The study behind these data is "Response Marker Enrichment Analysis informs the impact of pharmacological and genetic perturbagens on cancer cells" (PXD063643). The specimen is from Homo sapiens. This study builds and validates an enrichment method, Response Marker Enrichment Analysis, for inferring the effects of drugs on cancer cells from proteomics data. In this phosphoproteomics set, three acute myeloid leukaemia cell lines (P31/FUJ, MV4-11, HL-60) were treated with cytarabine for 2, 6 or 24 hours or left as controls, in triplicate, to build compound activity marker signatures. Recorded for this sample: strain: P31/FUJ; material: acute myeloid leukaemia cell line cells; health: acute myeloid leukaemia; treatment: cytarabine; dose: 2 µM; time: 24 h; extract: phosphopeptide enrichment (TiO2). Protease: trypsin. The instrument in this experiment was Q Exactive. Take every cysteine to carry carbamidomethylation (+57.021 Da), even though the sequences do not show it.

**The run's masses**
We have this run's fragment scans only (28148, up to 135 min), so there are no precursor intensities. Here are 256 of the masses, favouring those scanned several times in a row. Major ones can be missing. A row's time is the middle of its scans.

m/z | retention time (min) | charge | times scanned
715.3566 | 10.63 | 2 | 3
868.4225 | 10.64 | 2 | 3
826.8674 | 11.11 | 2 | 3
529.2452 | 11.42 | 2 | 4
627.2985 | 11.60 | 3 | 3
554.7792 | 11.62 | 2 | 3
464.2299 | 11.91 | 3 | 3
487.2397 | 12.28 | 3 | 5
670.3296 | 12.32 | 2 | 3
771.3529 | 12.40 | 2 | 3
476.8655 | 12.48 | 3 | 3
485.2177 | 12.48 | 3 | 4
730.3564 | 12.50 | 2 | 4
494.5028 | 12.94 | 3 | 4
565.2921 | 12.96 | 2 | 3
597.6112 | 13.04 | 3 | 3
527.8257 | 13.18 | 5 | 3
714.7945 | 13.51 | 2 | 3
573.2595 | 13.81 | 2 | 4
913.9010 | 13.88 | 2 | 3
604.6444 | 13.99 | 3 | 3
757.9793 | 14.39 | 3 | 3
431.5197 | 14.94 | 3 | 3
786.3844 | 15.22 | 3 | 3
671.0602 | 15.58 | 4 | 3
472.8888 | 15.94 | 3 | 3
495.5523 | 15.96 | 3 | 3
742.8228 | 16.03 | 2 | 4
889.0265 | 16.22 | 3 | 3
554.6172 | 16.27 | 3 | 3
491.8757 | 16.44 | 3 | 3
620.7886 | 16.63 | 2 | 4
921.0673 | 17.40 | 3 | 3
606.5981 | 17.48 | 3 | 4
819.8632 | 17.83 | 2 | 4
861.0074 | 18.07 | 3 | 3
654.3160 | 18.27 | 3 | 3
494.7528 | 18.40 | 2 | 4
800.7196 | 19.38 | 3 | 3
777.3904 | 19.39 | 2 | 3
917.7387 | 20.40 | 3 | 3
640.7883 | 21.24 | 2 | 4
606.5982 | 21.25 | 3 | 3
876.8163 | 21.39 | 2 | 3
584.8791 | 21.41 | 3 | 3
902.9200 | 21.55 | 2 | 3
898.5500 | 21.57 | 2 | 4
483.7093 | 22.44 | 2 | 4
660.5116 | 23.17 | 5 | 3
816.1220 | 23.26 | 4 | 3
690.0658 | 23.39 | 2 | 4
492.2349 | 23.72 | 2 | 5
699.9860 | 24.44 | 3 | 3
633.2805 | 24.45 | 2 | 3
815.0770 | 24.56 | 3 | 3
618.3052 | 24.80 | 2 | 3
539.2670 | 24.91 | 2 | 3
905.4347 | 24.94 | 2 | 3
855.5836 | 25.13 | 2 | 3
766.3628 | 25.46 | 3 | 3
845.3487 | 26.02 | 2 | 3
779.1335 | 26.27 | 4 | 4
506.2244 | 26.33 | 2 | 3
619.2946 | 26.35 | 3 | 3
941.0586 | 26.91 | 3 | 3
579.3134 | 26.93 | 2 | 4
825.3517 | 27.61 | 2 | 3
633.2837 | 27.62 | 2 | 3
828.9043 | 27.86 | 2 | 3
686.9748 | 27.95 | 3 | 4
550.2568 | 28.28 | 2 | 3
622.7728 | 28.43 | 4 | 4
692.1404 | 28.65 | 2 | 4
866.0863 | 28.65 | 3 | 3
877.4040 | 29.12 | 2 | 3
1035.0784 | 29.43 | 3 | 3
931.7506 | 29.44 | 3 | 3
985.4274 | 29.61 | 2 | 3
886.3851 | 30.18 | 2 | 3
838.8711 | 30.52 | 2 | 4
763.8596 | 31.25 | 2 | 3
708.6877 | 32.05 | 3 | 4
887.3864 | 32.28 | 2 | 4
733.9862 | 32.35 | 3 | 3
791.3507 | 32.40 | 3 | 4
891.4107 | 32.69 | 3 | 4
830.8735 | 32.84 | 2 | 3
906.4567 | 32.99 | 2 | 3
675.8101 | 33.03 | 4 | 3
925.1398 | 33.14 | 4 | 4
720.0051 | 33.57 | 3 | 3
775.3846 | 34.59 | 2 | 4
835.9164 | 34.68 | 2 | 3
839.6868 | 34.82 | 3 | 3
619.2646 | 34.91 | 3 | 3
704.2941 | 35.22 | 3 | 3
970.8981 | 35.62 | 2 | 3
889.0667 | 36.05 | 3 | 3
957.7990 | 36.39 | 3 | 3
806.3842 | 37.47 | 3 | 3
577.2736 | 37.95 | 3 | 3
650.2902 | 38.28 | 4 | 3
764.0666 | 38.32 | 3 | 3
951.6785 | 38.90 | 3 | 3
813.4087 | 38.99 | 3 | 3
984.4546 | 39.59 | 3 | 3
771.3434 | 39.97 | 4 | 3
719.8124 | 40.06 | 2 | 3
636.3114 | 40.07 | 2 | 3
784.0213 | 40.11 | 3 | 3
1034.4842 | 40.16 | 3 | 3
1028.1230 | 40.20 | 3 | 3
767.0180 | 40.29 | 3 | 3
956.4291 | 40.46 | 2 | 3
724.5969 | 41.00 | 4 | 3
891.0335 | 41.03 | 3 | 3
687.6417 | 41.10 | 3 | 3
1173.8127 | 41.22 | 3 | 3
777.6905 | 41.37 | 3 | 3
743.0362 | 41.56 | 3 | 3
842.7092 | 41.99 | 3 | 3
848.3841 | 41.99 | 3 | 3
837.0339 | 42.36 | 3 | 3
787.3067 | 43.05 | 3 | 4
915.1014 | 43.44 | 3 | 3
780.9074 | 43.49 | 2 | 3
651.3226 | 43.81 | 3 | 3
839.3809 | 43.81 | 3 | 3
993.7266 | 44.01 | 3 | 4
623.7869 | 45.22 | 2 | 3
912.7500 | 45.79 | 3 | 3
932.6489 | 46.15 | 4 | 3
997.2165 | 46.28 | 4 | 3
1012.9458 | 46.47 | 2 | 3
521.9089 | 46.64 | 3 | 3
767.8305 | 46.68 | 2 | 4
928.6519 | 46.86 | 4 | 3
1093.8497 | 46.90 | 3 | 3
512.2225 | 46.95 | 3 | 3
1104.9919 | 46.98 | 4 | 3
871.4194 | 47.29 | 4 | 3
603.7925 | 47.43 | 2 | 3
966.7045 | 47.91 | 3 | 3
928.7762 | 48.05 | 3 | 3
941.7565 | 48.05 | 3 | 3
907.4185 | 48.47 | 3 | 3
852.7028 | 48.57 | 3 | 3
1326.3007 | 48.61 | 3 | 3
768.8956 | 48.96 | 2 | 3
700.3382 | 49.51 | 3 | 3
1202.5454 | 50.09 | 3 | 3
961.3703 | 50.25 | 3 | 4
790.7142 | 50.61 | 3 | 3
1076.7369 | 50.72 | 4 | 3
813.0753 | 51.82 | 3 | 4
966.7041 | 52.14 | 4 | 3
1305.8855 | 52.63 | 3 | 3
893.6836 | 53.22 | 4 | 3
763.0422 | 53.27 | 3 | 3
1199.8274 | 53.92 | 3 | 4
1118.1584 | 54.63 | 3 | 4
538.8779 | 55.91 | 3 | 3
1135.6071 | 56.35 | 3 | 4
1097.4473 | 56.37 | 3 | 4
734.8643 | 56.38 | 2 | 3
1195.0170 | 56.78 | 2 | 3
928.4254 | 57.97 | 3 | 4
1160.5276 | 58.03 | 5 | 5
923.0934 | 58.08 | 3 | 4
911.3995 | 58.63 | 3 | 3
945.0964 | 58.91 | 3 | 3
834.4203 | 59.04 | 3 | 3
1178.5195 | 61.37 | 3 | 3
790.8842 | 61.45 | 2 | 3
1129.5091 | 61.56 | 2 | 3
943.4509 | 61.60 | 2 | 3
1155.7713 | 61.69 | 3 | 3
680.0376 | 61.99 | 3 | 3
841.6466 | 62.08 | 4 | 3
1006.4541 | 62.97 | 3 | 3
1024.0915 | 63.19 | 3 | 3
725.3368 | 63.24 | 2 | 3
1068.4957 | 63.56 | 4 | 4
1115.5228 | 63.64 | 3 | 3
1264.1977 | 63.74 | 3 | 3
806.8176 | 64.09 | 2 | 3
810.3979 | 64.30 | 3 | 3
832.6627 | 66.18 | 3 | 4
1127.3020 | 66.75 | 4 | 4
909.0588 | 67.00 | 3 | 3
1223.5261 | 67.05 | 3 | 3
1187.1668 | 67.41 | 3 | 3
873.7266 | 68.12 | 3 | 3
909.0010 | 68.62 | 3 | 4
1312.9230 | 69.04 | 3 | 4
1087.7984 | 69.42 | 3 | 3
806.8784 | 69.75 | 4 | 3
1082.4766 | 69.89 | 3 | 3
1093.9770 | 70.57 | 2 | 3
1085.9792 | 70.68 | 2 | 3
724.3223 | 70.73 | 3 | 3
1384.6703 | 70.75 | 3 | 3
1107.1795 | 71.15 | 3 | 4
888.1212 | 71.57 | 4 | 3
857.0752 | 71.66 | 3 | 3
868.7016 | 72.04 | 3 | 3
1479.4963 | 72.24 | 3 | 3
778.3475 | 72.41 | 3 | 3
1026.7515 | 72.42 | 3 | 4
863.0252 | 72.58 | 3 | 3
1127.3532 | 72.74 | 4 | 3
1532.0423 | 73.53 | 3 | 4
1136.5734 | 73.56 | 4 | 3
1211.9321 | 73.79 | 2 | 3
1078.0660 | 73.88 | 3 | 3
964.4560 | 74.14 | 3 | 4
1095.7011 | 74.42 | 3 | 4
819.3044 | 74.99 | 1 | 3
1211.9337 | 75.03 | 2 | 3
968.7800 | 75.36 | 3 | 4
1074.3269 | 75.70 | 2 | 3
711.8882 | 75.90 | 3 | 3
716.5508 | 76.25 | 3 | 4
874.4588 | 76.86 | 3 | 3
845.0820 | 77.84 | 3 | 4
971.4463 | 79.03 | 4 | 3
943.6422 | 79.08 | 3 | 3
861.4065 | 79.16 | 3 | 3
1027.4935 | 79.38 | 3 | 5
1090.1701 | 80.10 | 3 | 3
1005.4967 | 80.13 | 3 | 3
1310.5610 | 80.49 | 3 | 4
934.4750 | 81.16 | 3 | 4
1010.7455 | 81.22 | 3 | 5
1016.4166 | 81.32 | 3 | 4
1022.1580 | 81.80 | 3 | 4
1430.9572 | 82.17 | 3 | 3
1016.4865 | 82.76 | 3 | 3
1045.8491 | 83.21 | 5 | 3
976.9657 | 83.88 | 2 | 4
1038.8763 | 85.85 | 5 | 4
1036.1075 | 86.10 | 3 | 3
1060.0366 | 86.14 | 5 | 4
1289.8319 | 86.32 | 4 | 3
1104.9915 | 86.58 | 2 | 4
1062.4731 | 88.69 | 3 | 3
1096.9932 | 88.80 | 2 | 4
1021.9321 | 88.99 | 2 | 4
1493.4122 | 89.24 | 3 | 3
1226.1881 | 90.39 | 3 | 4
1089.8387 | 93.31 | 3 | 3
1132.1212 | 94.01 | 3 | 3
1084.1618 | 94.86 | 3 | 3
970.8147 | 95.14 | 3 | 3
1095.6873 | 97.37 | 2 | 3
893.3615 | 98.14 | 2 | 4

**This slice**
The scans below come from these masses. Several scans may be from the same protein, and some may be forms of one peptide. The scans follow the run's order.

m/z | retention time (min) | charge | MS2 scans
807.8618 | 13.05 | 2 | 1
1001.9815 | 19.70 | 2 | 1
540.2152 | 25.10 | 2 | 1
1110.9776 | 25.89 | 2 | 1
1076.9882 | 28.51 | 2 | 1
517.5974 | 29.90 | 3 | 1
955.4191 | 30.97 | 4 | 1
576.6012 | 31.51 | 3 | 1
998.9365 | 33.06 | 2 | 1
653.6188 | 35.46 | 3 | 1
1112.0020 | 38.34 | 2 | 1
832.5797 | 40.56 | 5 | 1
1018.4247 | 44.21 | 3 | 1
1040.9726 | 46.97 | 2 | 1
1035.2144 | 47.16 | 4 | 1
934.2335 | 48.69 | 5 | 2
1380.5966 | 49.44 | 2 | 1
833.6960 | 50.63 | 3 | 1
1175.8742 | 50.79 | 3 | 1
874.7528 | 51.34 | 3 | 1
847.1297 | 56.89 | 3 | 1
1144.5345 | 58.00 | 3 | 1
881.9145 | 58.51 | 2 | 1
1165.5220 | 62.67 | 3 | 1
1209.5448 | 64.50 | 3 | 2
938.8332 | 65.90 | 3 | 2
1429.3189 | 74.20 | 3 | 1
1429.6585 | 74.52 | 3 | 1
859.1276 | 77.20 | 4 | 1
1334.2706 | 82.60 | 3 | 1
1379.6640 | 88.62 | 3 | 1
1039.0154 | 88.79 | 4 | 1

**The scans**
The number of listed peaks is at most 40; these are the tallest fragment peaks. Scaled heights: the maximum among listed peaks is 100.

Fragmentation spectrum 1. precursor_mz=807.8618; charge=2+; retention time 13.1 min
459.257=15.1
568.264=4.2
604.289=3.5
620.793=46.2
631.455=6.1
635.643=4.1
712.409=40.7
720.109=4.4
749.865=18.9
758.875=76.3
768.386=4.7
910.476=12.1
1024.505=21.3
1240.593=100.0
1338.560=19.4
Interpreted peaks:
459.257: y4
712.409: y6 +PR
1338.560: y11
910.476: y8-H3PO4
1024.505: y9-H3PO4
1240.593: y11-H3PO4
620.793: y11-H3PO4^2
758.875: precursor-H3PO4^2
Peptide call: YISENES(ph)PRPSQK (0.90)
From: Ubiquitin carboxyl-terminal hydrolase 1 (USP1, O94782)

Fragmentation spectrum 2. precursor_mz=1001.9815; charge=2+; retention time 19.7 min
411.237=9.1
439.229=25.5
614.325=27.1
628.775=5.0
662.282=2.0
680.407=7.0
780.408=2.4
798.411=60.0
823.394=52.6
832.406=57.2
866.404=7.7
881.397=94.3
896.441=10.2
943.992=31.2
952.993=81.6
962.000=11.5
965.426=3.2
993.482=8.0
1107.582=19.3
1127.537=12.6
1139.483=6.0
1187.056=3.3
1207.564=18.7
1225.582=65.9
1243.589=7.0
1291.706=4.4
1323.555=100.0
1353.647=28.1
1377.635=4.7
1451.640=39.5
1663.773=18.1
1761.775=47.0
Interpreted peaks:
614.325: y6
798.411: y8 +PS
965.426: y9 +S(ph)
1139.483: y11 +SS
1323.555: y13 +PS
662.282: y13^2
1451.640: y15 +GA
1761.775: y19
881.397: y19^2
680.407: b8
780.408: y8-H2O
1225.582: y13-H3PO4
1353.647: y15-H3PO4
832.406: y19-H3PO4^2
896.441: y20-H3PO4^2
1107.582: b13-H3PO4
952.993: precursor-H3PO4^2
993.482: precursor-NH3^2
439.229: PGGVGA internal
Peptide call: LKPGGVGAPSSSS(ph)PSPSPSAR (0.75); alternatively LKPGGVGAPSSS(ph)SPSPSPSAR (0.05); alternatively other (0.20)
From: Symplekin (SYMPK, Q92797)

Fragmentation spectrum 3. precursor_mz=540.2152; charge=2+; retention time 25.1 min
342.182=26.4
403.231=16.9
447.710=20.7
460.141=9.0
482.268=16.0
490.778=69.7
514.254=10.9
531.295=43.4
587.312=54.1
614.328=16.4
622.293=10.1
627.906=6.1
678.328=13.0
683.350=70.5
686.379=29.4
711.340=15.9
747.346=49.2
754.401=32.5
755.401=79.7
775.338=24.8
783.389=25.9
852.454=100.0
Interpreted peaks:
403.231: y3 +DLR
531.295: y4 +Q
678.328: y5 +M(ox)
514.254: y4-NH3
614.328: y5-CH4SO
747.346: y6-H3PO4
447.710: y7-H3PO4^2
Peptide call: SFS(ph)M(ox)QDLR (0.95)
From: Receptor expression-enhancing protein 4 (REEP4, Q9H6H4)

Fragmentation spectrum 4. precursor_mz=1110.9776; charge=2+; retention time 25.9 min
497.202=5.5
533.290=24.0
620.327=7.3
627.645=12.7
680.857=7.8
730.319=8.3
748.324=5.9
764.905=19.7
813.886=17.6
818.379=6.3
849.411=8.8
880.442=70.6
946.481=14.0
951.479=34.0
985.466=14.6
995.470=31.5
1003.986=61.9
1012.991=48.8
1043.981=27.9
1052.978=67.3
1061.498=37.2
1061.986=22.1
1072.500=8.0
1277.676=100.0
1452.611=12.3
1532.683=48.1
Interpreted peaks:
533.290: y5
620.327: y6 +S
880.442: y8 +PY
951.479: y9 +A
1277.676: y12 +PTK
813.886: y15^2 +PAT(ph)
849.411: y16^2 +A
680.857: y13-H3PO4^2
764.905: y15-H3PO4^2
497.202: b6-H3PO4
1061.986: precursor-H3PO4^2
Peptide call: DGPSS(ph)APAT(ph)PTKAPYSPTTSK (0.55); alternatively DGPS(ph)SAPAT(ph)PTKAPYSPTTSK (0.35)
From: Deubiquitinating protein VCPIP1 (VCPIP1, Q96JH7)

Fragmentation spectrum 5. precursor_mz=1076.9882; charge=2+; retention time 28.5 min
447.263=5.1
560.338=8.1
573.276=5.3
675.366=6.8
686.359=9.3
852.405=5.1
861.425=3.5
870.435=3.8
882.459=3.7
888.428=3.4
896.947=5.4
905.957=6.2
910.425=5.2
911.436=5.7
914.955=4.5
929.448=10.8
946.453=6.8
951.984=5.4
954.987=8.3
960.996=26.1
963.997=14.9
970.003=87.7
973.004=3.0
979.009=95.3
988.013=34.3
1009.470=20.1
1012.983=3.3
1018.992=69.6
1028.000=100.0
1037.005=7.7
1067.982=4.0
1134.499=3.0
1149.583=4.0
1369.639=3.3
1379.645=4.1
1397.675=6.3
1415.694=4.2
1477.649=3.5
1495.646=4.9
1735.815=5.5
Interpreted peaks:
447.263: y4
560.338: y5 +L
675.366: y6 +D
1369.639: y12
1735.815: y16-H3PO4
573.276: b5-H3PO4
686.359: b6-H3PO4
1495.646: b13-H3PO4
1028.000: precursor-H3PO4^2
1067.982: precursor-H2O^2
Peptide call: RYPSS(ph)ISS(ph)SPQKDLTQAK (0.25); alternatively RYPS(ph)SISS(ph)SPQKDLTQAK (0.15); alternatively RYPSS(ph)ISSS(ph)PQKDLTQAK (0.10); alternatively RYPSS(ph)IS(ph)SSPQKDLTQAK (0.10); alternatively other (0.40)
From: Ubiquitin-associated protein 2-like (UBAP2L, Q14157), if the peptide is right

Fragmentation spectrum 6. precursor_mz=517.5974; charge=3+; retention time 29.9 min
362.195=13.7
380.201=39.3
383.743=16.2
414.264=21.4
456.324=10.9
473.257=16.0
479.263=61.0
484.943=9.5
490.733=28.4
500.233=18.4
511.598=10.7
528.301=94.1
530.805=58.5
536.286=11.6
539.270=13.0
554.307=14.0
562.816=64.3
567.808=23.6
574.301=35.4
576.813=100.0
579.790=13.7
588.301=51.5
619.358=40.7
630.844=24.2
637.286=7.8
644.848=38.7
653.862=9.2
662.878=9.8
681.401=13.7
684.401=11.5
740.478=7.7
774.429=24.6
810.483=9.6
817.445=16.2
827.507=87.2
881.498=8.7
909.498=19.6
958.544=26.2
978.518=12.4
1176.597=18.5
Interpreted peaks:
456.324: y4
740.478: y6 +QR
827.507: y7 +S
414.264: y7^2
958.544: y8 +M
528.301: y9^2 +P
810.483: y7-NH3
562.816: y10-H3PO4^2
619.358: y11-H3PO4^2
662.878: y12-H3PO4^2
637.286: b11-H2O^2
653.862: b12-H3PO4^2
484.943: precursor-H3PO4^3
511.598: precursor-H2O^3
Peptide call: QSLS(ph)PMSQRPVLK (0.99)
From: Protein diaphanous homolog 3 (DIAPH3, Q9NSV4)

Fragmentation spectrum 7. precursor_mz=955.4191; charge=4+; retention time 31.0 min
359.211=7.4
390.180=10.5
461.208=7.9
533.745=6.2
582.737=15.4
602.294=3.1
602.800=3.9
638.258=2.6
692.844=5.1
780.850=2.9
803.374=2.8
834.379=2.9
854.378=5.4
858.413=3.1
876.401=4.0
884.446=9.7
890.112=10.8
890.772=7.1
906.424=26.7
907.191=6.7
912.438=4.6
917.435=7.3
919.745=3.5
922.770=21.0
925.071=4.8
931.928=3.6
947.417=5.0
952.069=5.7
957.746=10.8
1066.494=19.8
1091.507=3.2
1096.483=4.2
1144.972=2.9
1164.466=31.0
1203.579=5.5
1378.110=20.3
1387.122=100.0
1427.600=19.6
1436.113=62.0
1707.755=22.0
Interpreted peaks:
1164.466: y10
582.737: y10^2
1144.972: y20^2
1436.113: y26^2
957.746: y26^3
1096.483: y30^3
390.180: b3 +NFQ
461.208: b4 +A
834.379: b16^2
1066.494: y10-H3PO4
533.745: y10-H3PO4^2
638.258: y11-H2O^2
1387.122: y26-H3PO4^2
1427.600: y26-NH3^2
Peptide call: NFQAATESVPNSGNIHNGSLEQTEEPETSSHS(ph)PSR (0.35); alternatively NFQAATESVPNSGNIHNGSLEQTEEPETSS(ph)HSPSR (0.10); alternatively NFQAATESVPNSGNIHNGSLEQTEEPETS(ph)SHSPSR (0.10); alternatively other (0.45)
From: Protein FAM193A (FAM193A, P78312), if the peptide is right

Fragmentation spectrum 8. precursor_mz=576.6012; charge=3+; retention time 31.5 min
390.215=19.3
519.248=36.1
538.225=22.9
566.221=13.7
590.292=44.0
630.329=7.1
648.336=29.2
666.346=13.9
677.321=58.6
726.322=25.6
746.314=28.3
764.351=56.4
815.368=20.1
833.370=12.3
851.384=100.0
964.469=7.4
Interpreted peaks:
519.248: y4
590.292: y5 +A
677.321: y6 +S
764.351: y7 +S
851.384: y8 +S
964.469: y9 +I
566.221: b5
833.370: y8-H2O
666.346: b7-H3PO4
746.314: b7-H2O
538.225: a5
Peptide call: SST(ph)PLPTISSSAENTR (0.50); alternatively S(ph)STPLPTISSSAENTR (0.25); alternatively SS(ph)TPLPTISSSAENTR (0.20)
From: Lamina-associated polypeptide 2, isoform alpha (TMPO, P42166)

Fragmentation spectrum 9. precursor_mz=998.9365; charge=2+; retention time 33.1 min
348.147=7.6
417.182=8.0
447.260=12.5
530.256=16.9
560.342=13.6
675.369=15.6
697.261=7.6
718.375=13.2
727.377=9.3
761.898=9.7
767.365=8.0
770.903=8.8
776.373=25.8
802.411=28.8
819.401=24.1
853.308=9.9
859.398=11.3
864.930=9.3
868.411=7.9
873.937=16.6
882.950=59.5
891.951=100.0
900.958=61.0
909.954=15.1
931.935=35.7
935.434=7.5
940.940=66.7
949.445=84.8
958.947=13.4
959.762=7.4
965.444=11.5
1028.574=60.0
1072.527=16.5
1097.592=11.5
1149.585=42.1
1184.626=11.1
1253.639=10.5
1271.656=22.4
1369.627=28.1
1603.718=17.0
Interpreted peaks:
447.260: y4
560.342: y5 +L
675.369: y6 +D
1028.574: y9 +PQK
1369.627: y12 +SSS(ph)
1097.592: y10-H3PO4
1184.626: y11-H3PO4
1271.656: y12-H3PO4
776.373: y14-H3PO4^2
868.411: y16-H3PO4^2
417.182: b4-H3PO4
530.256: b5-H3PO4
697.261: b6-H2O
Peptide call: YPSS(ph)ISSS(ph)PQKDLTQAK (0.80); alternatively YPS(ph)SISSS(ph)PQKDLTQAK (0.10)
From: Ubiquitin-associated protein 2-like (UBAP2L, Q14157)

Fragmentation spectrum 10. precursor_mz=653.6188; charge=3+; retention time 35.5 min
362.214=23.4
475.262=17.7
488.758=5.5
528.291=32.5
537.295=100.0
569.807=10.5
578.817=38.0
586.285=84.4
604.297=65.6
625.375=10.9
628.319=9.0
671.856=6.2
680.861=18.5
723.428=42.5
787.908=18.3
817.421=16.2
Interpreted peaks:
723.428: y6
362.214: y6^2
586.285: y10^2
537.295: y10-H3PO4^2
Peptide call: S(ph)TDVGFTPPSS(ph)PPTRPR (0.25); alternatively STDVGFT(ph)PPSS(ph)PPTRPR (0.10); alternatively ST(ph)DVGFTPPSS(ph)PPTRPR (0.10); alternatively S(ph)TDVGFTPPS(ph)SPPTRPR (0.05); alternatively other (0.50)
From: Kinesin-like protein KIF21B (KIF21B, O75037), if the peptide is right

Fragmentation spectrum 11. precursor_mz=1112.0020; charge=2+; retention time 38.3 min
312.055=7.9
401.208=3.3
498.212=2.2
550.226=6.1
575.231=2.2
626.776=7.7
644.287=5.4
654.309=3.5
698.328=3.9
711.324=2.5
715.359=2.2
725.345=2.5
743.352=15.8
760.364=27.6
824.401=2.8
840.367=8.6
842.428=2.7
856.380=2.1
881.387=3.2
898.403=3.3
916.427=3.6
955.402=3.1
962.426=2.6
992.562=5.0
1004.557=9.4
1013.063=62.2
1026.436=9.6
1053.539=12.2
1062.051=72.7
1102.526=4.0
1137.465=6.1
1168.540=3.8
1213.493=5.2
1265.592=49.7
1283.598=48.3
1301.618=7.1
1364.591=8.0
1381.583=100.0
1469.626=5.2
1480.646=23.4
Interpreted peaks:
550.226: y4
760.364: y6 +PI
1213.493: y10
1381.583: y12 +PA
1480.646: y13 +V
401.208: b4
644.287: b6 +DQ
743.352: b7 +V
842.428: b8 +V
916.427: y8-H3PO4
1283.598: y12-H3PO4
498.212: b5-H2O
725.345: b7-H2O
824.401: b8-H2O
715.359: a7
Peptide call: ASEIDQVVPAAQSS(ph)PINCEK (0.70); alternatively ASEIDQVVPAAQS(ph)SPINCEK (0.20)
From: Ubiquitin carboxyl-terminal hydrolase 1 (USP1, O94782)

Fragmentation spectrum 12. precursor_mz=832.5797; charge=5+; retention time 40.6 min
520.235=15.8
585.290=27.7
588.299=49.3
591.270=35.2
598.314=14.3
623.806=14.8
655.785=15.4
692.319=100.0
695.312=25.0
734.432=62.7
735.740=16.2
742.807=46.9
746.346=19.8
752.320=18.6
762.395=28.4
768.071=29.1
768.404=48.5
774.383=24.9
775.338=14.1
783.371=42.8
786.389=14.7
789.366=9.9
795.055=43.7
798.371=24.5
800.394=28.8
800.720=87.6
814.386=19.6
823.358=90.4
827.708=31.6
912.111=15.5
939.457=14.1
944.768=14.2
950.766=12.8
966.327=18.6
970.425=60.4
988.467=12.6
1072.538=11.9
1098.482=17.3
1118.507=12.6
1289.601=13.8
Interpreted peaks:
520.235: y4
591.270: y5 +A
692.319: y6 +T
823.358: y7 +M
970.425: y8 +F
1098.482: y9 +Q
655.785: y11^2 +PD
Peptide call: KPS(ph)GLN(deam)GEASKSQEMVHLVNKESSETPDQFMTADETR (0.20); alternatively KPSGLNGEASKSQEMVHLVNKESSET(ph)PDQFMTADETR at M+1 (0.10); alternatively KPS(ph)GLNGEASKSQEMVHLVNKESSETPDQFMTADETR at M+1 (0.05); alternatively other (0.65)
From: CD44 antigen (CD44, P16070), if the peptide is right

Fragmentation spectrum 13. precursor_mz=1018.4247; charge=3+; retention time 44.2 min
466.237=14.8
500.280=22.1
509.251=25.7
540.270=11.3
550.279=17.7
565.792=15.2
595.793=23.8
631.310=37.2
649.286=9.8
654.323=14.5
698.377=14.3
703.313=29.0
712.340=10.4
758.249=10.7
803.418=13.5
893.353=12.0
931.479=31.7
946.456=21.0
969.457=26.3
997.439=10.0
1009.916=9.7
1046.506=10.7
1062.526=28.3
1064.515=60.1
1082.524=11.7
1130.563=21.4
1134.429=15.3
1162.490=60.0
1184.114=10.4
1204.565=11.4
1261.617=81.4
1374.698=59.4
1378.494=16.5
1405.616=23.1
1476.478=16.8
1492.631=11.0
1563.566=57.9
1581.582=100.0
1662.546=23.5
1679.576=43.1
Interpreted peaks:
703.313: y5
Peptide call: ADSPPPSYPTQQAEQAPNT(ph)CECHVCK at M+1 (0.25); alternatively ADS(ph)PPPSYPTQQAEQAPNTCECHVCK at M+1 (0.10); alternatively ADSPPPSY(ph)PTQQAEQAPNTCECHVCK at M+1 (0.10); alternatively ADSPPPS(ph)YPTQQAEQAPNTCECHVCK at M+1 (0.05); alternatively other (0.50)
From: Protein FAM193A (FAM193A, P78312), if the peptide is right

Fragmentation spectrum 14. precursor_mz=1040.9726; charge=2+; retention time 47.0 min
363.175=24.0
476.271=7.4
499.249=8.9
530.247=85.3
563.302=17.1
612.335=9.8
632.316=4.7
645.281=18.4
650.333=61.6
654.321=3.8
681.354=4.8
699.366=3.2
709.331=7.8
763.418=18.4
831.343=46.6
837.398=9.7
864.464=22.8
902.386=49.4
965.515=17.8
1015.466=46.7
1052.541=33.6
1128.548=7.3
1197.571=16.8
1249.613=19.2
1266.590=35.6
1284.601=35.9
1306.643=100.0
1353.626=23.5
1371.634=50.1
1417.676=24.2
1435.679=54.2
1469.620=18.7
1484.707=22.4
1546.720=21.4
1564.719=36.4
Interpreted peaks:
645.281: y5
831.343: y7 +GE
902.386: y8 +A
1015.466: y9 +L
1128.548: y10 +I
1469.620: y13 +SSS(ph)
499.249: b5
612.335: b6 +L
699.366: b7 +S
1197.571: y11-H3PO4
1284.601: y12-H3PO4
1371.634: y13-H3PO4
1484.707: y14-H3PO4
681.354: b7-H2O
Peptide call: AAVQELSSS(ph)ILAGEDPEER (0.95); alternatively AAVQELSS(ph)SILAGEDPEER (0.05)
From: Presenilin-1 (PSEN1, P49768)

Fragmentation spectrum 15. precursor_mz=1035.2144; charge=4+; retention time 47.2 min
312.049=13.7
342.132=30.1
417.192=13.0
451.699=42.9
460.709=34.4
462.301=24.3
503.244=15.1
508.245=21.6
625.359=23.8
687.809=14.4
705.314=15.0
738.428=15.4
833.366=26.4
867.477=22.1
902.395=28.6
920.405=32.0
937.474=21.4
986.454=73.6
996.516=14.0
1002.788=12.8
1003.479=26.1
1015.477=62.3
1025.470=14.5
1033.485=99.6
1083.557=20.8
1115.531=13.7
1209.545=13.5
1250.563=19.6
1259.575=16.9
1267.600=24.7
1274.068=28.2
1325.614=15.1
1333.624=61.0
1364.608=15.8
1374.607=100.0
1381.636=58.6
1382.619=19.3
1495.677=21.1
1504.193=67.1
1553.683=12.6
Interpreted peaks:
462.301: y4
625.359: y5 +Y
738.428: y6 +L
867.477: y7 +E
996.516: y8 +E
1083.557: y9 +S
1250.563: y10 +S(ph)
1382.619: y23^2
705.314: b6
833.366: b7 +Q
417.192: b7^2
920.405: b8 +S
460.709: b8^2
1033.485: b9 +L
1259.575: b11 +PE
1374.607: b12 +D
687.809: b12^2
1015.477: b18^2
1267.600: y11-H3PO4
1381.636: y12-H3PO4
1333.624: y23-H3PO4^2
1495.677: y25-H2O^2
1504.193: y26-H3PO4^2
902.395: b8-H2O
451.699: b8-H2O^2
508.245: b9-H2O^2
342.132: PED internal
Peptide call: AHVEHMQSLPEDPLETSKEEEELNDS(ph)SEELYTTIK (0.60); alternatively AHVEHMQSLPEDPLETS(ph)KEEEELNDSSEELYTTIK (0.15); alternatively AHVEHMQSLPEDPLET(ph)SKEEEELNDSSEELYTTIK (0.10); alternatively other (0.15)
From: PR domain zinc finger protein 2 (PRDM2, Q13029)

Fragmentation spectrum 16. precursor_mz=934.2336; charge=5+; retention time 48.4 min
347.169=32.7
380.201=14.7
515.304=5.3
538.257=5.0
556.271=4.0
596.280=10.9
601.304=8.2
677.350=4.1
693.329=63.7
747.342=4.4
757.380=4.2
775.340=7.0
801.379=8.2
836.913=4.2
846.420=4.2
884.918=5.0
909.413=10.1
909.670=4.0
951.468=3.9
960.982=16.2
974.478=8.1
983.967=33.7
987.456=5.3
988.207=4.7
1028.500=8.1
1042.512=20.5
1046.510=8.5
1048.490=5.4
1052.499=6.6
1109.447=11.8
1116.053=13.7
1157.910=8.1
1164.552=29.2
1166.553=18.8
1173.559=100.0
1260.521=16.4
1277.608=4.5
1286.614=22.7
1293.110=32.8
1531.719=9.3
Interpreted peaks: none made
Peptide call: unassigned

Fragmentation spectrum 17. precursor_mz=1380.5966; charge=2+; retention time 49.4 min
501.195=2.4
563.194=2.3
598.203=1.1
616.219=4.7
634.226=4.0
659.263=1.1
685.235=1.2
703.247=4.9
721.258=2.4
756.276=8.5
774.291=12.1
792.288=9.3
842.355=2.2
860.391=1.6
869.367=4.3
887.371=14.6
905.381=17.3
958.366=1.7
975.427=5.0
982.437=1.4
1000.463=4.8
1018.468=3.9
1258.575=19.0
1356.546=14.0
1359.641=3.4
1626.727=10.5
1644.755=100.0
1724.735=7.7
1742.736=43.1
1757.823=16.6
Interpreted peaks:
958.366: y8
1356.546: y12
1742.736: y16
563.194: b6
634.226: b7 +A
721.258: b8 +S
792.288: b9 +A
905.381: b10 +I
1018.468: b11 +I
860.391: y8-H3PO4
975.427: y9-H3PO4
1258.575: y12-H3PO4
1359.641: y13-H3PO4
1644.755: y16-H3PO4
1724.735: y16-H2O
1757.823: y17-H3PO4
616.219: b7-H2O
703.247: b8-H2O
774.291: b9-H2O
887.371: b10-H2O
1000.463: b11-H2O
Peptide call: DSGSDTASAIIPSTTPSVDS(ph)DDESVVK (0.45); alternatively DSGSDTASAIIPSTTPSVDSDDES(ph)VVK (0.40)
From: Rab11 family-interacting protein 1 (RAB11FIP1, Q6WKZ4)

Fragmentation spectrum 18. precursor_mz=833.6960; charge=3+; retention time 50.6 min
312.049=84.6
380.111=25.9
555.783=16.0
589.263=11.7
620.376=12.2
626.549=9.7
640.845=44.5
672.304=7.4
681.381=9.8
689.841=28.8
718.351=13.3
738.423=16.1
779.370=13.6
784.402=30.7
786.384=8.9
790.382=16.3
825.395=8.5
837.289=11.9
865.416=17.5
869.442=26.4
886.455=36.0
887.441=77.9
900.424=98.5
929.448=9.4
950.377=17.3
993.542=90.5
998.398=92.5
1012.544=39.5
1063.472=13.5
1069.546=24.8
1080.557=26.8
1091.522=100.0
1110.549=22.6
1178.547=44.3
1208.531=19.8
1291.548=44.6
Interpreted peaks:
998.398: y8
1208.531: y10 +PI
837.289: b7
950.377: b8 +L
1063.472: b9 +I
589.263: b10^2 +N
1291.548: b11 +N
786.384: y7-H3PO4
900.424: y8-H3PO4
1110.549: y10-H3PO4
555.783: y10-H3PO4^2
Peptide call: TS(ph)SACHILINNPINACELS(ph)PK (0.35); alternatively TSS(ph)ACHILINNPINACELS(ph)PK (0.35); alternatively T(ph)SSACHILINNPINACELS(ph)PK (0.20)
From: Centriolar coiled-coil protein of 110 kDa (CCP110, O43303)

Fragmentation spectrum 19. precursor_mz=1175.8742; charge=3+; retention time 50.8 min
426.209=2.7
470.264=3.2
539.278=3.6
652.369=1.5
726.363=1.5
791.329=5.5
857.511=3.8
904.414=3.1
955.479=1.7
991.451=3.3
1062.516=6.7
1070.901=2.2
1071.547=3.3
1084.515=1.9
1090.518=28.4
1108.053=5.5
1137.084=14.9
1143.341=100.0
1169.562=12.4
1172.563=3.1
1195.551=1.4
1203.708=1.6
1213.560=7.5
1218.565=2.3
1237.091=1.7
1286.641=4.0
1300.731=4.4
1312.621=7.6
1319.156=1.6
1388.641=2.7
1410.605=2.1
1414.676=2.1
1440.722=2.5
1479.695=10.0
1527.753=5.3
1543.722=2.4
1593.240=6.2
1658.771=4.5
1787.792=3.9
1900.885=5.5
Interpreted peaks:
470.264: y4
1410.605: y12
1218.565: y21^2
791.329: b6
904.414: b7 +I
991.451: b8 +S
1090.518: b9 +V
1286.641: b11 +PV
1414.676: b12 +Q
1543.722: b13 +E
1658.771: b14 +D
1787.792: b15 +E
1900.885: b16 +L
1108.053: b19^2 +SKV
1172.563: b20^2 +E
1237.091: b21^2 +E
1388.641: b24^2 +SSE
539.278: y5-H3PO4
652.369: y6-H3PO4
955.479: y9-H3PO4
1084.515: y10-H3PO4
1213.560: y11-H3PO4
1312.621: y12-H3PO4
1440.722: y13-H3PO4
1527.753: y14-H3PO4
1319.156: y24-H3PO4^2
1169.562: b10-H2O
1479.695: b26-H3PO4^2
1062.516: a9
Peptide call: REDFQDISVPVQEDELSKVEESSEIS(ph)PEPK (0.98)
From: Ubiquitin carboxyl-terminal hydrolase 1 (USP1, O94782)

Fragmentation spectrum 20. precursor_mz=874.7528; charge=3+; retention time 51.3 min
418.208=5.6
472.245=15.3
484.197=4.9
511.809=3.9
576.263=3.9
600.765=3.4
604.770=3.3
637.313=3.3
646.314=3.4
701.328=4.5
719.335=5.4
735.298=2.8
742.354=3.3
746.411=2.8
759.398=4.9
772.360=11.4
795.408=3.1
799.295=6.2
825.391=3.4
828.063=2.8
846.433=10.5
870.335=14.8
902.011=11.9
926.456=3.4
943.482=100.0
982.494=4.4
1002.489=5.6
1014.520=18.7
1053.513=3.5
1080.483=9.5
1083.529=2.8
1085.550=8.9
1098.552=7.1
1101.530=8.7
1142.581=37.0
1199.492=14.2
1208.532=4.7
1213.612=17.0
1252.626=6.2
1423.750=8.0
Interpreted peaks:
646.314: y5
759.398: y6 +L
846.433: y7 +S
943.482: y8 +P
472.245: y8^2
1014.520: y9 +A
1085.550: y10 +A
1142.581: y11 +G
1213.612: y12 +A
1423.750: y14 +PL
1199.492: b12
926.456: y8-NH3
Peptide call: SLEPPPGS(ph)PGEAPLAGAAPSLQDEVR (0.70); alternatively S(ph)LEPPPGSPGEAPLAGAAPSLQDEVR (0.20)
From: Coiled-coil domain-containing protein 88B (CCDC88B, A6NC98)

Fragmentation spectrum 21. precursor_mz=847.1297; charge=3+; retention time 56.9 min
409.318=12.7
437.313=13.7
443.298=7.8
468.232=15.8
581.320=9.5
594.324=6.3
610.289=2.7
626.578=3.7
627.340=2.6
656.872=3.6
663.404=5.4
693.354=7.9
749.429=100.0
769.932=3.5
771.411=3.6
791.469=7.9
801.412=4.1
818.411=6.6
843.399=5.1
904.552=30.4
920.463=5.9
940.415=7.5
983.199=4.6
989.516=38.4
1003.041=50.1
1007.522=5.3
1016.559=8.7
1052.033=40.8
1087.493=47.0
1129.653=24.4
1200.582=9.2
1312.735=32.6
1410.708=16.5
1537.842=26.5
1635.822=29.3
Interpreted peaks:
443.298: y4
610.289: y5 +S(ph)
1087.493: y9
1200.582: y10 +L
1410.708: y12 +PL
1635.822: y14 +PQ
818.411: y14^2
1052.033: y18^2
437.313: b4
663.404: b6 +PE
904.552: b8 +LQ
1129.653: b10 +PQ
627.340: y6-H3PO4
989.516: y9-H3PO4
1312.735: y12-H3PO4
656.872: y12-H3PO4^2
1537.842: y14-H3PO4
1003.041: y18-H3PO4^2
409.318: a4
693.354: PELQPQ internal
Peptide call: LPLLPELQPQPLLPQHDS(ph)PAKK (0.90)
From: Pantothenate kinase 1 (PANK1, Q8TE04)

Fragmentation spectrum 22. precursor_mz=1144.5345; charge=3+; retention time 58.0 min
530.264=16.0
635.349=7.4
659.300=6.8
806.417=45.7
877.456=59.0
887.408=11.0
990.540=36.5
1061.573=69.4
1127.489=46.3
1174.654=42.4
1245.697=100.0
Interpreted peaks:
635.349: y5
806.417: y7 +GN
877.456: y8 +A
990.540: y9 +I
1061.573: y10 +A
1174.654: y11 +L
1245.697: y12 +A
Peptide call: Y(ph)RTSGSDEEQEGAGAINQNVALAIAGNNFNLK (0.20); alternatively YRTSGS(ph)DEEQEGAGAINQNVALAIAGNNFNLK (0.15); alternatively YRTS(ph)GSDEEQEGAGAINQNVALAIAGNNFNLK (0.15); alternatively YRT(ph)SGSDEEQEGAGAINQNVALAIAGNNFNLK (0.10); alternatively other (0.40)
From: Dedicator of cytokinesis protein 8 (DOCK8, Q8NF50), if the peptide is right

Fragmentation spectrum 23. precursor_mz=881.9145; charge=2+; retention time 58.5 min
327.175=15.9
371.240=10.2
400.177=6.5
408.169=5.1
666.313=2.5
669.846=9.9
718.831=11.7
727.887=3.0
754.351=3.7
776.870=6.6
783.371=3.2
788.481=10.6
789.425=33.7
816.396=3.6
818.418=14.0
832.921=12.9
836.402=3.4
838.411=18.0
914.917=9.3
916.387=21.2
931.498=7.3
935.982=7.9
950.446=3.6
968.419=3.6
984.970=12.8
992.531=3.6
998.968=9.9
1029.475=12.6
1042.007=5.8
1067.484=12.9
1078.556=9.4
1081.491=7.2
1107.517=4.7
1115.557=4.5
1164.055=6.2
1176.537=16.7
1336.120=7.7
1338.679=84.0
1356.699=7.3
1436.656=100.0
Interpreted peaks:
371.240: y3 +PVR
916.387: y8
1029.475: y9 +L
1176.537: y10 +F
1436.656: y12 +PY
718.831: y12^2
754.351: y13^2 +A
818.418: y8-H3PO4
931.498: y9-H3PO4
1078.556: y10-H3PO4
1338.679: y12-H3PO4
669.846: y12-H3PO4^2
832.921: precursor-H3PO4^2
Peptide call: SPAAPYFLGSSFS(ph)PVR (0.65); alternatively SPAAPYFLGSS(ph)FSPVR (0.15); alternatively SPAAPYFLGS(ph)SFSPVR (0.10)
From: Wee1-like protein kinase (WEE1, P30291)

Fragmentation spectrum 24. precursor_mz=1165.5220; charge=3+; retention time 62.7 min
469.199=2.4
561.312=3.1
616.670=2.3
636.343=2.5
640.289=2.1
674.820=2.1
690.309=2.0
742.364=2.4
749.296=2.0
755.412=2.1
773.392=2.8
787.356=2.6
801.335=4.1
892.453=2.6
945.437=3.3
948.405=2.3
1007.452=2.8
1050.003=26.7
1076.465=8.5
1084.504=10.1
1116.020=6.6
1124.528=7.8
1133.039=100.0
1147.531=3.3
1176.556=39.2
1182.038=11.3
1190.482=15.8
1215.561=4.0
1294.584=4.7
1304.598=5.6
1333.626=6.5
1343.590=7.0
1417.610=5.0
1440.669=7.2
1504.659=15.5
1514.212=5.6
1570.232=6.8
Interpreted peaks:
690.309: y5
948.405: y7 +EE
1076.465: y8 +Q
1190.482: y10 +GG
1417.610: y13 +GGL
1504.659: y14 +S
1050.003: y19^2
1182.038: y21^2 +PS(ph)
801.335: y6-H2O
1343.590: y12-NH3
1084.504: y20-H3PO4^2
1133.039: y21-H3PO4^2
1176.556: y22-H3PO4^2
1333.626: y25-H3PO4^2
Peptide call: AWLDEDSNLSPS(ph)PLRDLSGGLGGQEEEEEQR at M+1 (0.80); alternatively AWLDEDSN(deam)LSPS(ph)PLRDLSGGLGGQEEEEEQR (0.10)
From: INO80 complex subunit B (INO80B, Q9C086)

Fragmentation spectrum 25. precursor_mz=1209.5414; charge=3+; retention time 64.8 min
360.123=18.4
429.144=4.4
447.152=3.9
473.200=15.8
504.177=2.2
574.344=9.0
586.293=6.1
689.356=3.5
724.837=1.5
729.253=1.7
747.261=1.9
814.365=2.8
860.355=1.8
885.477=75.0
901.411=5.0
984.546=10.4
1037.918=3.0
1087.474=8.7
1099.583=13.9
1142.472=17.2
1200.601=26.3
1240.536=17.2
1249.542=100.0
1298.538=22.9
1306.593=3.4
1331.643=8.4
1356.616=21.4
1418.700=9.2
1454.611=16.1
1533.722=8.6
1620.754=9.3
Interpreted peaks:
689.356: y7
885.477: y9 +PV
984.546: y10 +V
1099.583: y11 +D
1200.601: y12 +T
447.152: b4
504.177: b5 +G
747.261: b7 +QD
860.355: b8 +I
1087.474: b10 +NL
429.144: b4-H2O
729.253: b7-H2O
Peptide call: (ac)-MDSAGQDINLNS(ph)PNKGLLSDSM(ox)TDVPVDTGVAAR (0.40); alternatively (ac)-MDSAGQDINLNSPNKGLLS(ph)DSM(ox)TDVPVDTGVAAR (0.25); alternatively (ac)-MDSAGQDINLNSPNKGLLSDS(ph)M(ox)TDVPVDTGVAAR (0.20); alternatively other (0.15)
From: Tumor protein D54 (TPD52L2, O43399)

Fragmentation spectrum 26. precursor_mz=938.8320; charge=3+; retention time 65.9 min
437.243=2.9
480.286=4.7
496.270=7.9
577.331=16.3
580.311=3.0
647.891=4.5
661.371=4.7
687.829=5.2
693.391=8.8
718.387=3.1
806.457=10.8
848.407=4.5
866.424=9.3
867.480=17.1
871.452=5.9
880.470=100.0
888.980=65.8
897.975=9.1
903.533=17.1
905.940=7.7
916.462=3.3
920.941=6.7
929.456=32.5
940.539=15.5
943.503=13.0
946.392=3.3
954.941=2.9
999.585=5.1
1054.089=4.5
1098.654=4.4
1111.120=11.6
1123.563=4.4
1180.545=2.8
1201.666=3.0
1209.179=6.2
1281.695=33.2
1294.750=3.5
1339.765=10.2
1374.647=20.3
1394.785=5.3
Interpreted peaks:
999.585: y9
1098.654: y10 +V
647.891: y12^2 +PV
940.539: y17-H3PO4^2
1111.120: y20-H3PO4^2
1209.179: y22-H3PO4^2
Peptide call: EGLPVNNIFQQIS(ph)PVVGDKQPTILK (0.90)
From: Mediator of RNA polymerase II transcription subunit 16 (MED16, Q9Y2X0)

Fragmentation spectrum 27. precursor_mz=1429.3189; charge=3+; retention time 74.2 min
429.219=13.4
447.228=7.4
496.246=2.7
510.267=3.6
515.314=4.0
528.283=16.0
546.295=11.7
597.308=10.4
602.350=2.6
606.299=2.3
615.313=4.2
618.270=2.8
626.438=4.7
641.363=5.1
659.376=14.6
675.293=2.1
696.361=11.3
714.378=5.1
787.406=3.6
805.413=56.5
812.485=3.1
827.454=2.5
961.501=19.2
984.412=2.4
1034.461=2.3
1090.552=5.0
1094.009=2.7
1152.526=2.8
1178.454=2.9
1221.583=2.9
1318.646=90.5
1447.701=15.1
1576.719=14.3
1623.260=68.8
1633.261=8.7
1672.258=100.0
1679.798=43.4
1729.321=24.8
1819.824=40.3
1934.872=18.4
Interpreted peaks:
805.413: y6
961.501: y8 +GV
1090.552: y9 +E
1221.583: y10 +M
1318.646: y11 +P
1447.701: y12 +E
1576.719: y13 +E
1819.824: y15 +NE
1934.872: y16 +D
787.406: y6-H2O
1672.258: y29-H3PO4^2
615.313: b6-H2O
714.378: b7-H2O
827.454: b8-H2O
546.295: PTFTV internal
659.376: PTFTVI internal
Peptide call: SVPTFTVIPEGPRS(ph)PS(ph)PLMVVDNEEEPMEGVPLEQYR (0.75); alternatively S(ph)VPTFTVIPEGPRSPS(ph)PLMVVDNEEEPMEGVPLEQYR (0.05); alternatively S(ph)VPTFTVIPEGPRS(ph)PSPLMVVDNEEEPMEGVPLEQYR (0.05); alternatively other (0.15)
From: INO80 complex subunit B (INO80B, Q9C086)

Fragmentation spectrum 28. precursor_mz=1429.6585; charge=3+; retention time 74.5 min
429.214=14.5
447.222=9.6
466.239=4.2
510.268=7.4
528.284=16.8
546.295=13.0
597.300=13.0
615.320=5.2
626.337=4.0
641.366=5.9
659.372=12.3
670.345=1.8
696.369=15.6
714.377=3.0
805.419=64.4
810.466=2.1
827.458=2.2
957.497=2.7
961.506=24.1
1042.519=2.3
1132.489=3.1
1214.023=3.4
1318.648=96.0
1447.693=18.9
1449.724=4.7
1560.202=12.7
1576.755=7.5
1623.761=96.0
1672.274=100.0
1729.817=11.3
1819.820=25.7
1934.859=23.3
Interpreted peaks:
466.239: y3 +QYR
805.419: y6 +PLE
961.506: y8 +GV
1318.648: y11 +PME
1447.693: y12 +E
1576.755: y13 +E
1819.820: y15 +NE
1934.859: y16 +D
1672.274: y29-H3PO4^2
615.320: b6-H2O
714.377: b7-H2O
827.458: b8-H2O
447.222: PTFT internal
546.295: PTFTV internal
Peptide call: SVPTFTVIPEGPRS(ph)PS(ph)PLMVVDNEEEPMEGVPLEQYR at M+1 (0.70); alternatively S(ph)VPTFTVIPEGPRSPS(ph)PLMVVDNEEEPMEGVPLEQYR at M+1 (0.05); alternatively S(ph)VPTFTVIPEGPRS(ph)PSPLMVVDNEEEPMEGVPLEQYR at M+1 (0.05); alternatively other (0.20)
From: INO80 complex subunit B (INO80B, Q9C086)

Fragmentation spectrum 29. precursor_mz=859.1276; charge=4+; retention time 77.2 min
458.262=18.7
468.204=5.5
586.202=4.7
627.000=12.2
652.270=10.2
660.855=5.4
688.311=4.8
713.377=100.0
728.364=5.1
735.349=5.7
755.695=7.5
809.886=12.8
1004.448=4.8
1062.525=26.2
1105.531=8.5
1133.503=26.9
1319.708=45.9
Interpreted peaks:
458.262: y4
713.377: y7 +PSA
1004.448: b9
1133.503: b10 +E
728.364: b7-H2O
Peptide call: IGFPETTEEELEEIASENS(ph)DCIFPSAPDVK (0.30); alternatively IGFPETTEEELEEIAS(ph)ENSDCIFPSAPDVK (0.25); alternatively other (0.45)
From: Serine-threonine kinase receptor-associated protein (STRAP, Q9Y3F4), if the peptide is right

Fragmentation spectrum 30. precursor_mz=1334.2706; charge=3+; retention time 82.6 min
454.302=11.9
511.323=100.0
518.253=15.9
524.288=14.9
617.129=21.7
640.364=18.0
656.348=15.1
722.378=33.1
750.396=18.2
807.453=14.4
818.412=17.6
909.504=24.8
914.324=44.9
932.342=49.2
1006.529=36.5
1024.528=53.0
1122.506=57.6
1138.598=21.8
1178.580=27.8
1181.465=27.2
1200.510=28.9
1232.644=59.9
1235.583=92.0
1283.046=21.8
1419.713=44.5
Interpreted peaks:
454.302: y4
511.323: y5 +G
640.364: y6 +E
1122.506: y10
1235.583: y11 +L
1419.713: y13 +AL
909.504: y9-H3PO4
1024.528: y10-H3PO4
914.324: b8-H2O
Peptide call: EEGPECETPGIFISMDDDSGLTEAALLDS(ph)SLEGPLPK at M+1 (0.50); alternatively EEGPECETPGIFISMDDDSGLTEAALLDSS(ph)LEGPLPK at M+1 (0.40)
From: Symplekin (SYMPK, Q92797)

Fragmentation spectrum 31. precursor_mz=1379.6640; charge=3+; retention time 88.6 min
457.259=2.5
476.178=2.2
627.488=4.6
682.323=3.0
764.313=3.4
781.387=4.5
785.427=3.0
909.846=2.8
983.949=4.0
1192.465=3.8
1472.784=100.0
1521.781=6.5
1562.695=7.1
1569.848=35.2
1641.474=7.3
Interpreted peaks:
457.259: y4
1472.784: y13
1569.848: y14 +P
785.427: y14^2
764.313: b7-H3PO4
Peptide call: S(ph)DSMTFLGCIPPN(deam)PFEVPLAEAIPLADQPHLLQPNAR (0.25); alternatively S(ph)DSMTFLGCIPPNPFEVPLAEAIPLADQPHLLQPNAR at M+1 (0.15); alternatively SDS(ph)MTFLGCIPPNPFEVPLAEAIPLADQPHLLQPNAR at M+1 (0.10); alternatively SDSMT(ph)FLGCIPPNPFEVPLAEAIPLADQPHLLQPNAR at M+1 (0.05); alternatively other (0.45)
From: E3 ubiquitin-protein ligase UBR5 (UBR5, O95071), if the peptide is right

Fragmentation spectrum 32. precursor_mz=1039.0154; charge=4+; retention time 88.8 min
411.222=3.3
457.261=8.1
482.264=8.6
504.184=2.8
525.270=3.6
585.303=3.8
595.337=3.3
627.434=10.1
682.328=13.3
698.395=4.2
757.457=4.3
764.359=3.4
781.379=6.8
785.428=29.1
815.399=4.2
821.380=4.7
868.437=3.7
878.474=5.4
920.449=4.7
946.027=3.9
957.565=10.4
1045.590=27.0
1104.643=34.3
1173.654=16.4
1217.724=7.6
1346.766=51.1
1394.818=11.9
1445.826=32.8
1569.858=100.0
Interpreted peaks:
457.261: y4
585.303: y5 +Q
698.395: y6 +L
1045.590: y9 +PHL
1173.654: y10 +Q
1569.858: y14
785.428: y14^2
411.222: PLAE internal
482.264: PLAEA internal
525.270: PLADQ internal
Peptide call: S(ph)DSM(ox)TFLGCIPPNPFEVPLAEAIPLADQPHLLQPNAR at M+1 (0.25); alternatively SDS(ph)M(ox)TFLGCIPPNPFEVPLAEAIPLADQPHLLQPNAR at M+1 (0.20); alternatively SDSM(ox)T(ph)FLGCIPPNPFEVPLAEAIPLADQPHLLQPNAR at M+1 (0.10); alternatively other (0.45)
From: E3 ubiquitin-protein ligase UBR5 (UBR5, O95071), if the peptide is right

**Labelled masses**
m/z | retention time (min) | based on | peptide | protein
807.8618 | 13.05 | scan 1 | YISENES(ph)PRPSQK | USP1
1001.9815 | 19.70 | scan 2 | LKPGGVGAPSSSS(ph)PSPSPSAR (site uncertain) | SYMPK
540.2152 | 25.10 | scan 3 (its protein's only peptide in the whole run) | SFS(ph)M(ox)QDLR | REEP4 (rests on one peptide)
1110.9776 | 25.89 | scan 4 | DGPSS(ph)APAT(ph)PTKAPYSPTTSK (site uncertain) | VCPIP1
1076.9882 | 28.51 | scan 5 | RYPSS(ph)ISS(ph)SPQKDLTQAK (only a guess) | UBAP2L, if the peptide is right
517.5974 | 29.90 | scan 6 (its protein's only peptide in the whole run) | QSLS(ph)PMSQRPVLK | DIAPH3 (rests on one peptide)
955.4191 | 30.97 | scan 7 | NFQAATESVPNSGNIHNGSLEQTEEPETSSHS(ph)PSR (only a guess) | FAM193A, if the peptide is right
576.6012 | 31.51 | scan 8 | SST(ph)PLPTISSSAENTR (site uncertain) | TMPO
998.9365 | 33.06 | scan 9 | YPSS(ph)ISSS(ph)PQKDLTQAK (site uncertain) | UBAP2L
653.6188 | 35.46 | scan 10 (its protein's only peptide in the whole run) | S(ph)TDVGFTPPSS(ph)PPTRPR (only a guess) | KIF21B, if the peptide is right (rests on one peptide)
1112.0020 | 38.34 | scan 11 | ASEIDQVVPAAQSS(ph)PINCEK (site uncertain) | USP1
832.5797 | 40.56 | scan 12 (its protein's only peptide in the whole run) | KPS(ph)GLN(deam)GEASKSQEMVHLVNKESSETPDQFMTADETR (only a guess) | CD44, if the peptide is right (rests on one peptide)
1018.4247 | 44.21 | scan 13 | ADSPPPSYPTQQAEQAPNT(ph)CECHVCK at M+1 (only a guess) | FAM193A, if the peptide is right
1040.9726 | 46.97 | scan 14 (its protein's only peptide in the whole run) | AAVQELSSS(ph)ILAGEDPEER (site uncertain) | PSEN1 (rests on one peptide)
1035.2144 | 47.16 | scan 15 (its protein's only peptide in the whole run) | AHVEHMQSLPEDPLETSKEEEELNDS(ph)SEELYTTIK (site uncertain) | PRDM2 (rests on one peptide)
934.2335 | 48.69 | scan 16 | unlabelled | -
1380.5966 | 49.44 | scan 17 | DSGSDTASAIIPSTTPSVDS(ph)DDESVVK (site uncertain) | RAB11FIP1
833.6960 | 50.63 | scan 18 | TS(ph)SACHILINNPINACELS(ph)PK (site uncertain) | CCP110
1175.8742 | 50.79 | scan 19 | REDFQDISVPVQEDELSKVEESSEIS(ph)PEPK | USP1
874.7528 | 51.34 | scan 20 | SLEPPPGS(ph)PGEAPLAGAAPSLQDEVR (site uncertain) | CCDC88B
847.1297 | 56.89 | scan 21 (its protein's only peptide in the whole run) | LPLLPELQPQPLLPQHDS(ph)PAKK | PANK1 (rests on one peptide)
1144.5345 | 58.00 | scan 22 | Y(ph)RTSGSDEEQEGAGAINQNVALAIAGNNFNLK (only a guess) | DOCK8, if the peptide is right
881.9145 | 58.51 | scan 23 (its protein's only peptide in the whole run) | SPAAPYFLGSSFS(ph)PVR (site uncertain) | WEE1 (rests on one peptide)
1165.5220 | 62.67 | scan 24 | AWLDEDSNLSPS(ph)PLRDLSGGLGGQEEEEEQR at M+1 (uncertain) | INO80B
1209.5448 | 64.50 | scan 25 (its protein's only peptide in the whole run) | (ac)-MDSAGQDINLNS(ph)PNKGLLSDSM(ox)TDVPVDTGVAAR (site uncertain) | TPD52L2 (rests on one peptide)
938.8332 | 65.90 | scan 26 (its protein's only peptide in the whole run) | EGLPVNNIFQQIS(ph)PVVGDKQPTILK | MED16 (rests on one peptide)
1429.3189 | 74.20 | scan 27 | SVPTFTVIPEGPRS(ph)PS(ph)PLMVVDNEEEPMEGVPLEQYR (site uncertain) | INO80B
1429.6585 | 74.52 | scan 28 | SVPTFTVIPEGPRS(ph)PS(ph)PLMVVDNEEEPMEGVPLEQYR at M+1 (site uncertain) | INO80B
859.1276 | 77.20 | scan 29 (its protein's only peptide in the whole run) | IGFPETTEEELEEIASENS(ph)DCIFPSAPDVK (only a guess) | STRAP, if the peptide is right (rests on one peptide)
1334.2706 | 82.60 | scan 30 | EEGPECETPGIFISMDDDSGLTEAALLDS(ph)SLEGPLPK at M+1 (site uncertain) | SYMPK
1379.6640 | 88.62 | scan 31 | S(ph)DSMTFLGCIPPN(deam)PFEVPLAEAIPLADQPHLLQPNAR (only a guess) | UBR5, if the peptide is right
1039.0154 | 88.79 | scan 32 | S(ph)DSM(ox)TFLGCIPPNPFEVPLAEAIPLADQPHLLQPNAR at M+1 (only a guess) | UBR5, if the peptide is right

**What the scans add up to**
- Scans 1, 11 and 19: 3 peptides of Ubiquitin carboxyl-terminal hydrolase 1 (USP1, O94782). These scans cover residues 54-73, 321-333 and 450-479 of its 785 residues.
- Scans 2 and 30: 2 peptides of Symplekin (SYMPK, Q92797). These scans cover residues 1159-1179 and 1193-1229 of its 1274 residues.
- Scans 24, 27 and 28: 2 peptides of INO80 complex subunit B (INO80B, Q9C086). These scans cover residues 84-151 of its 356 residues.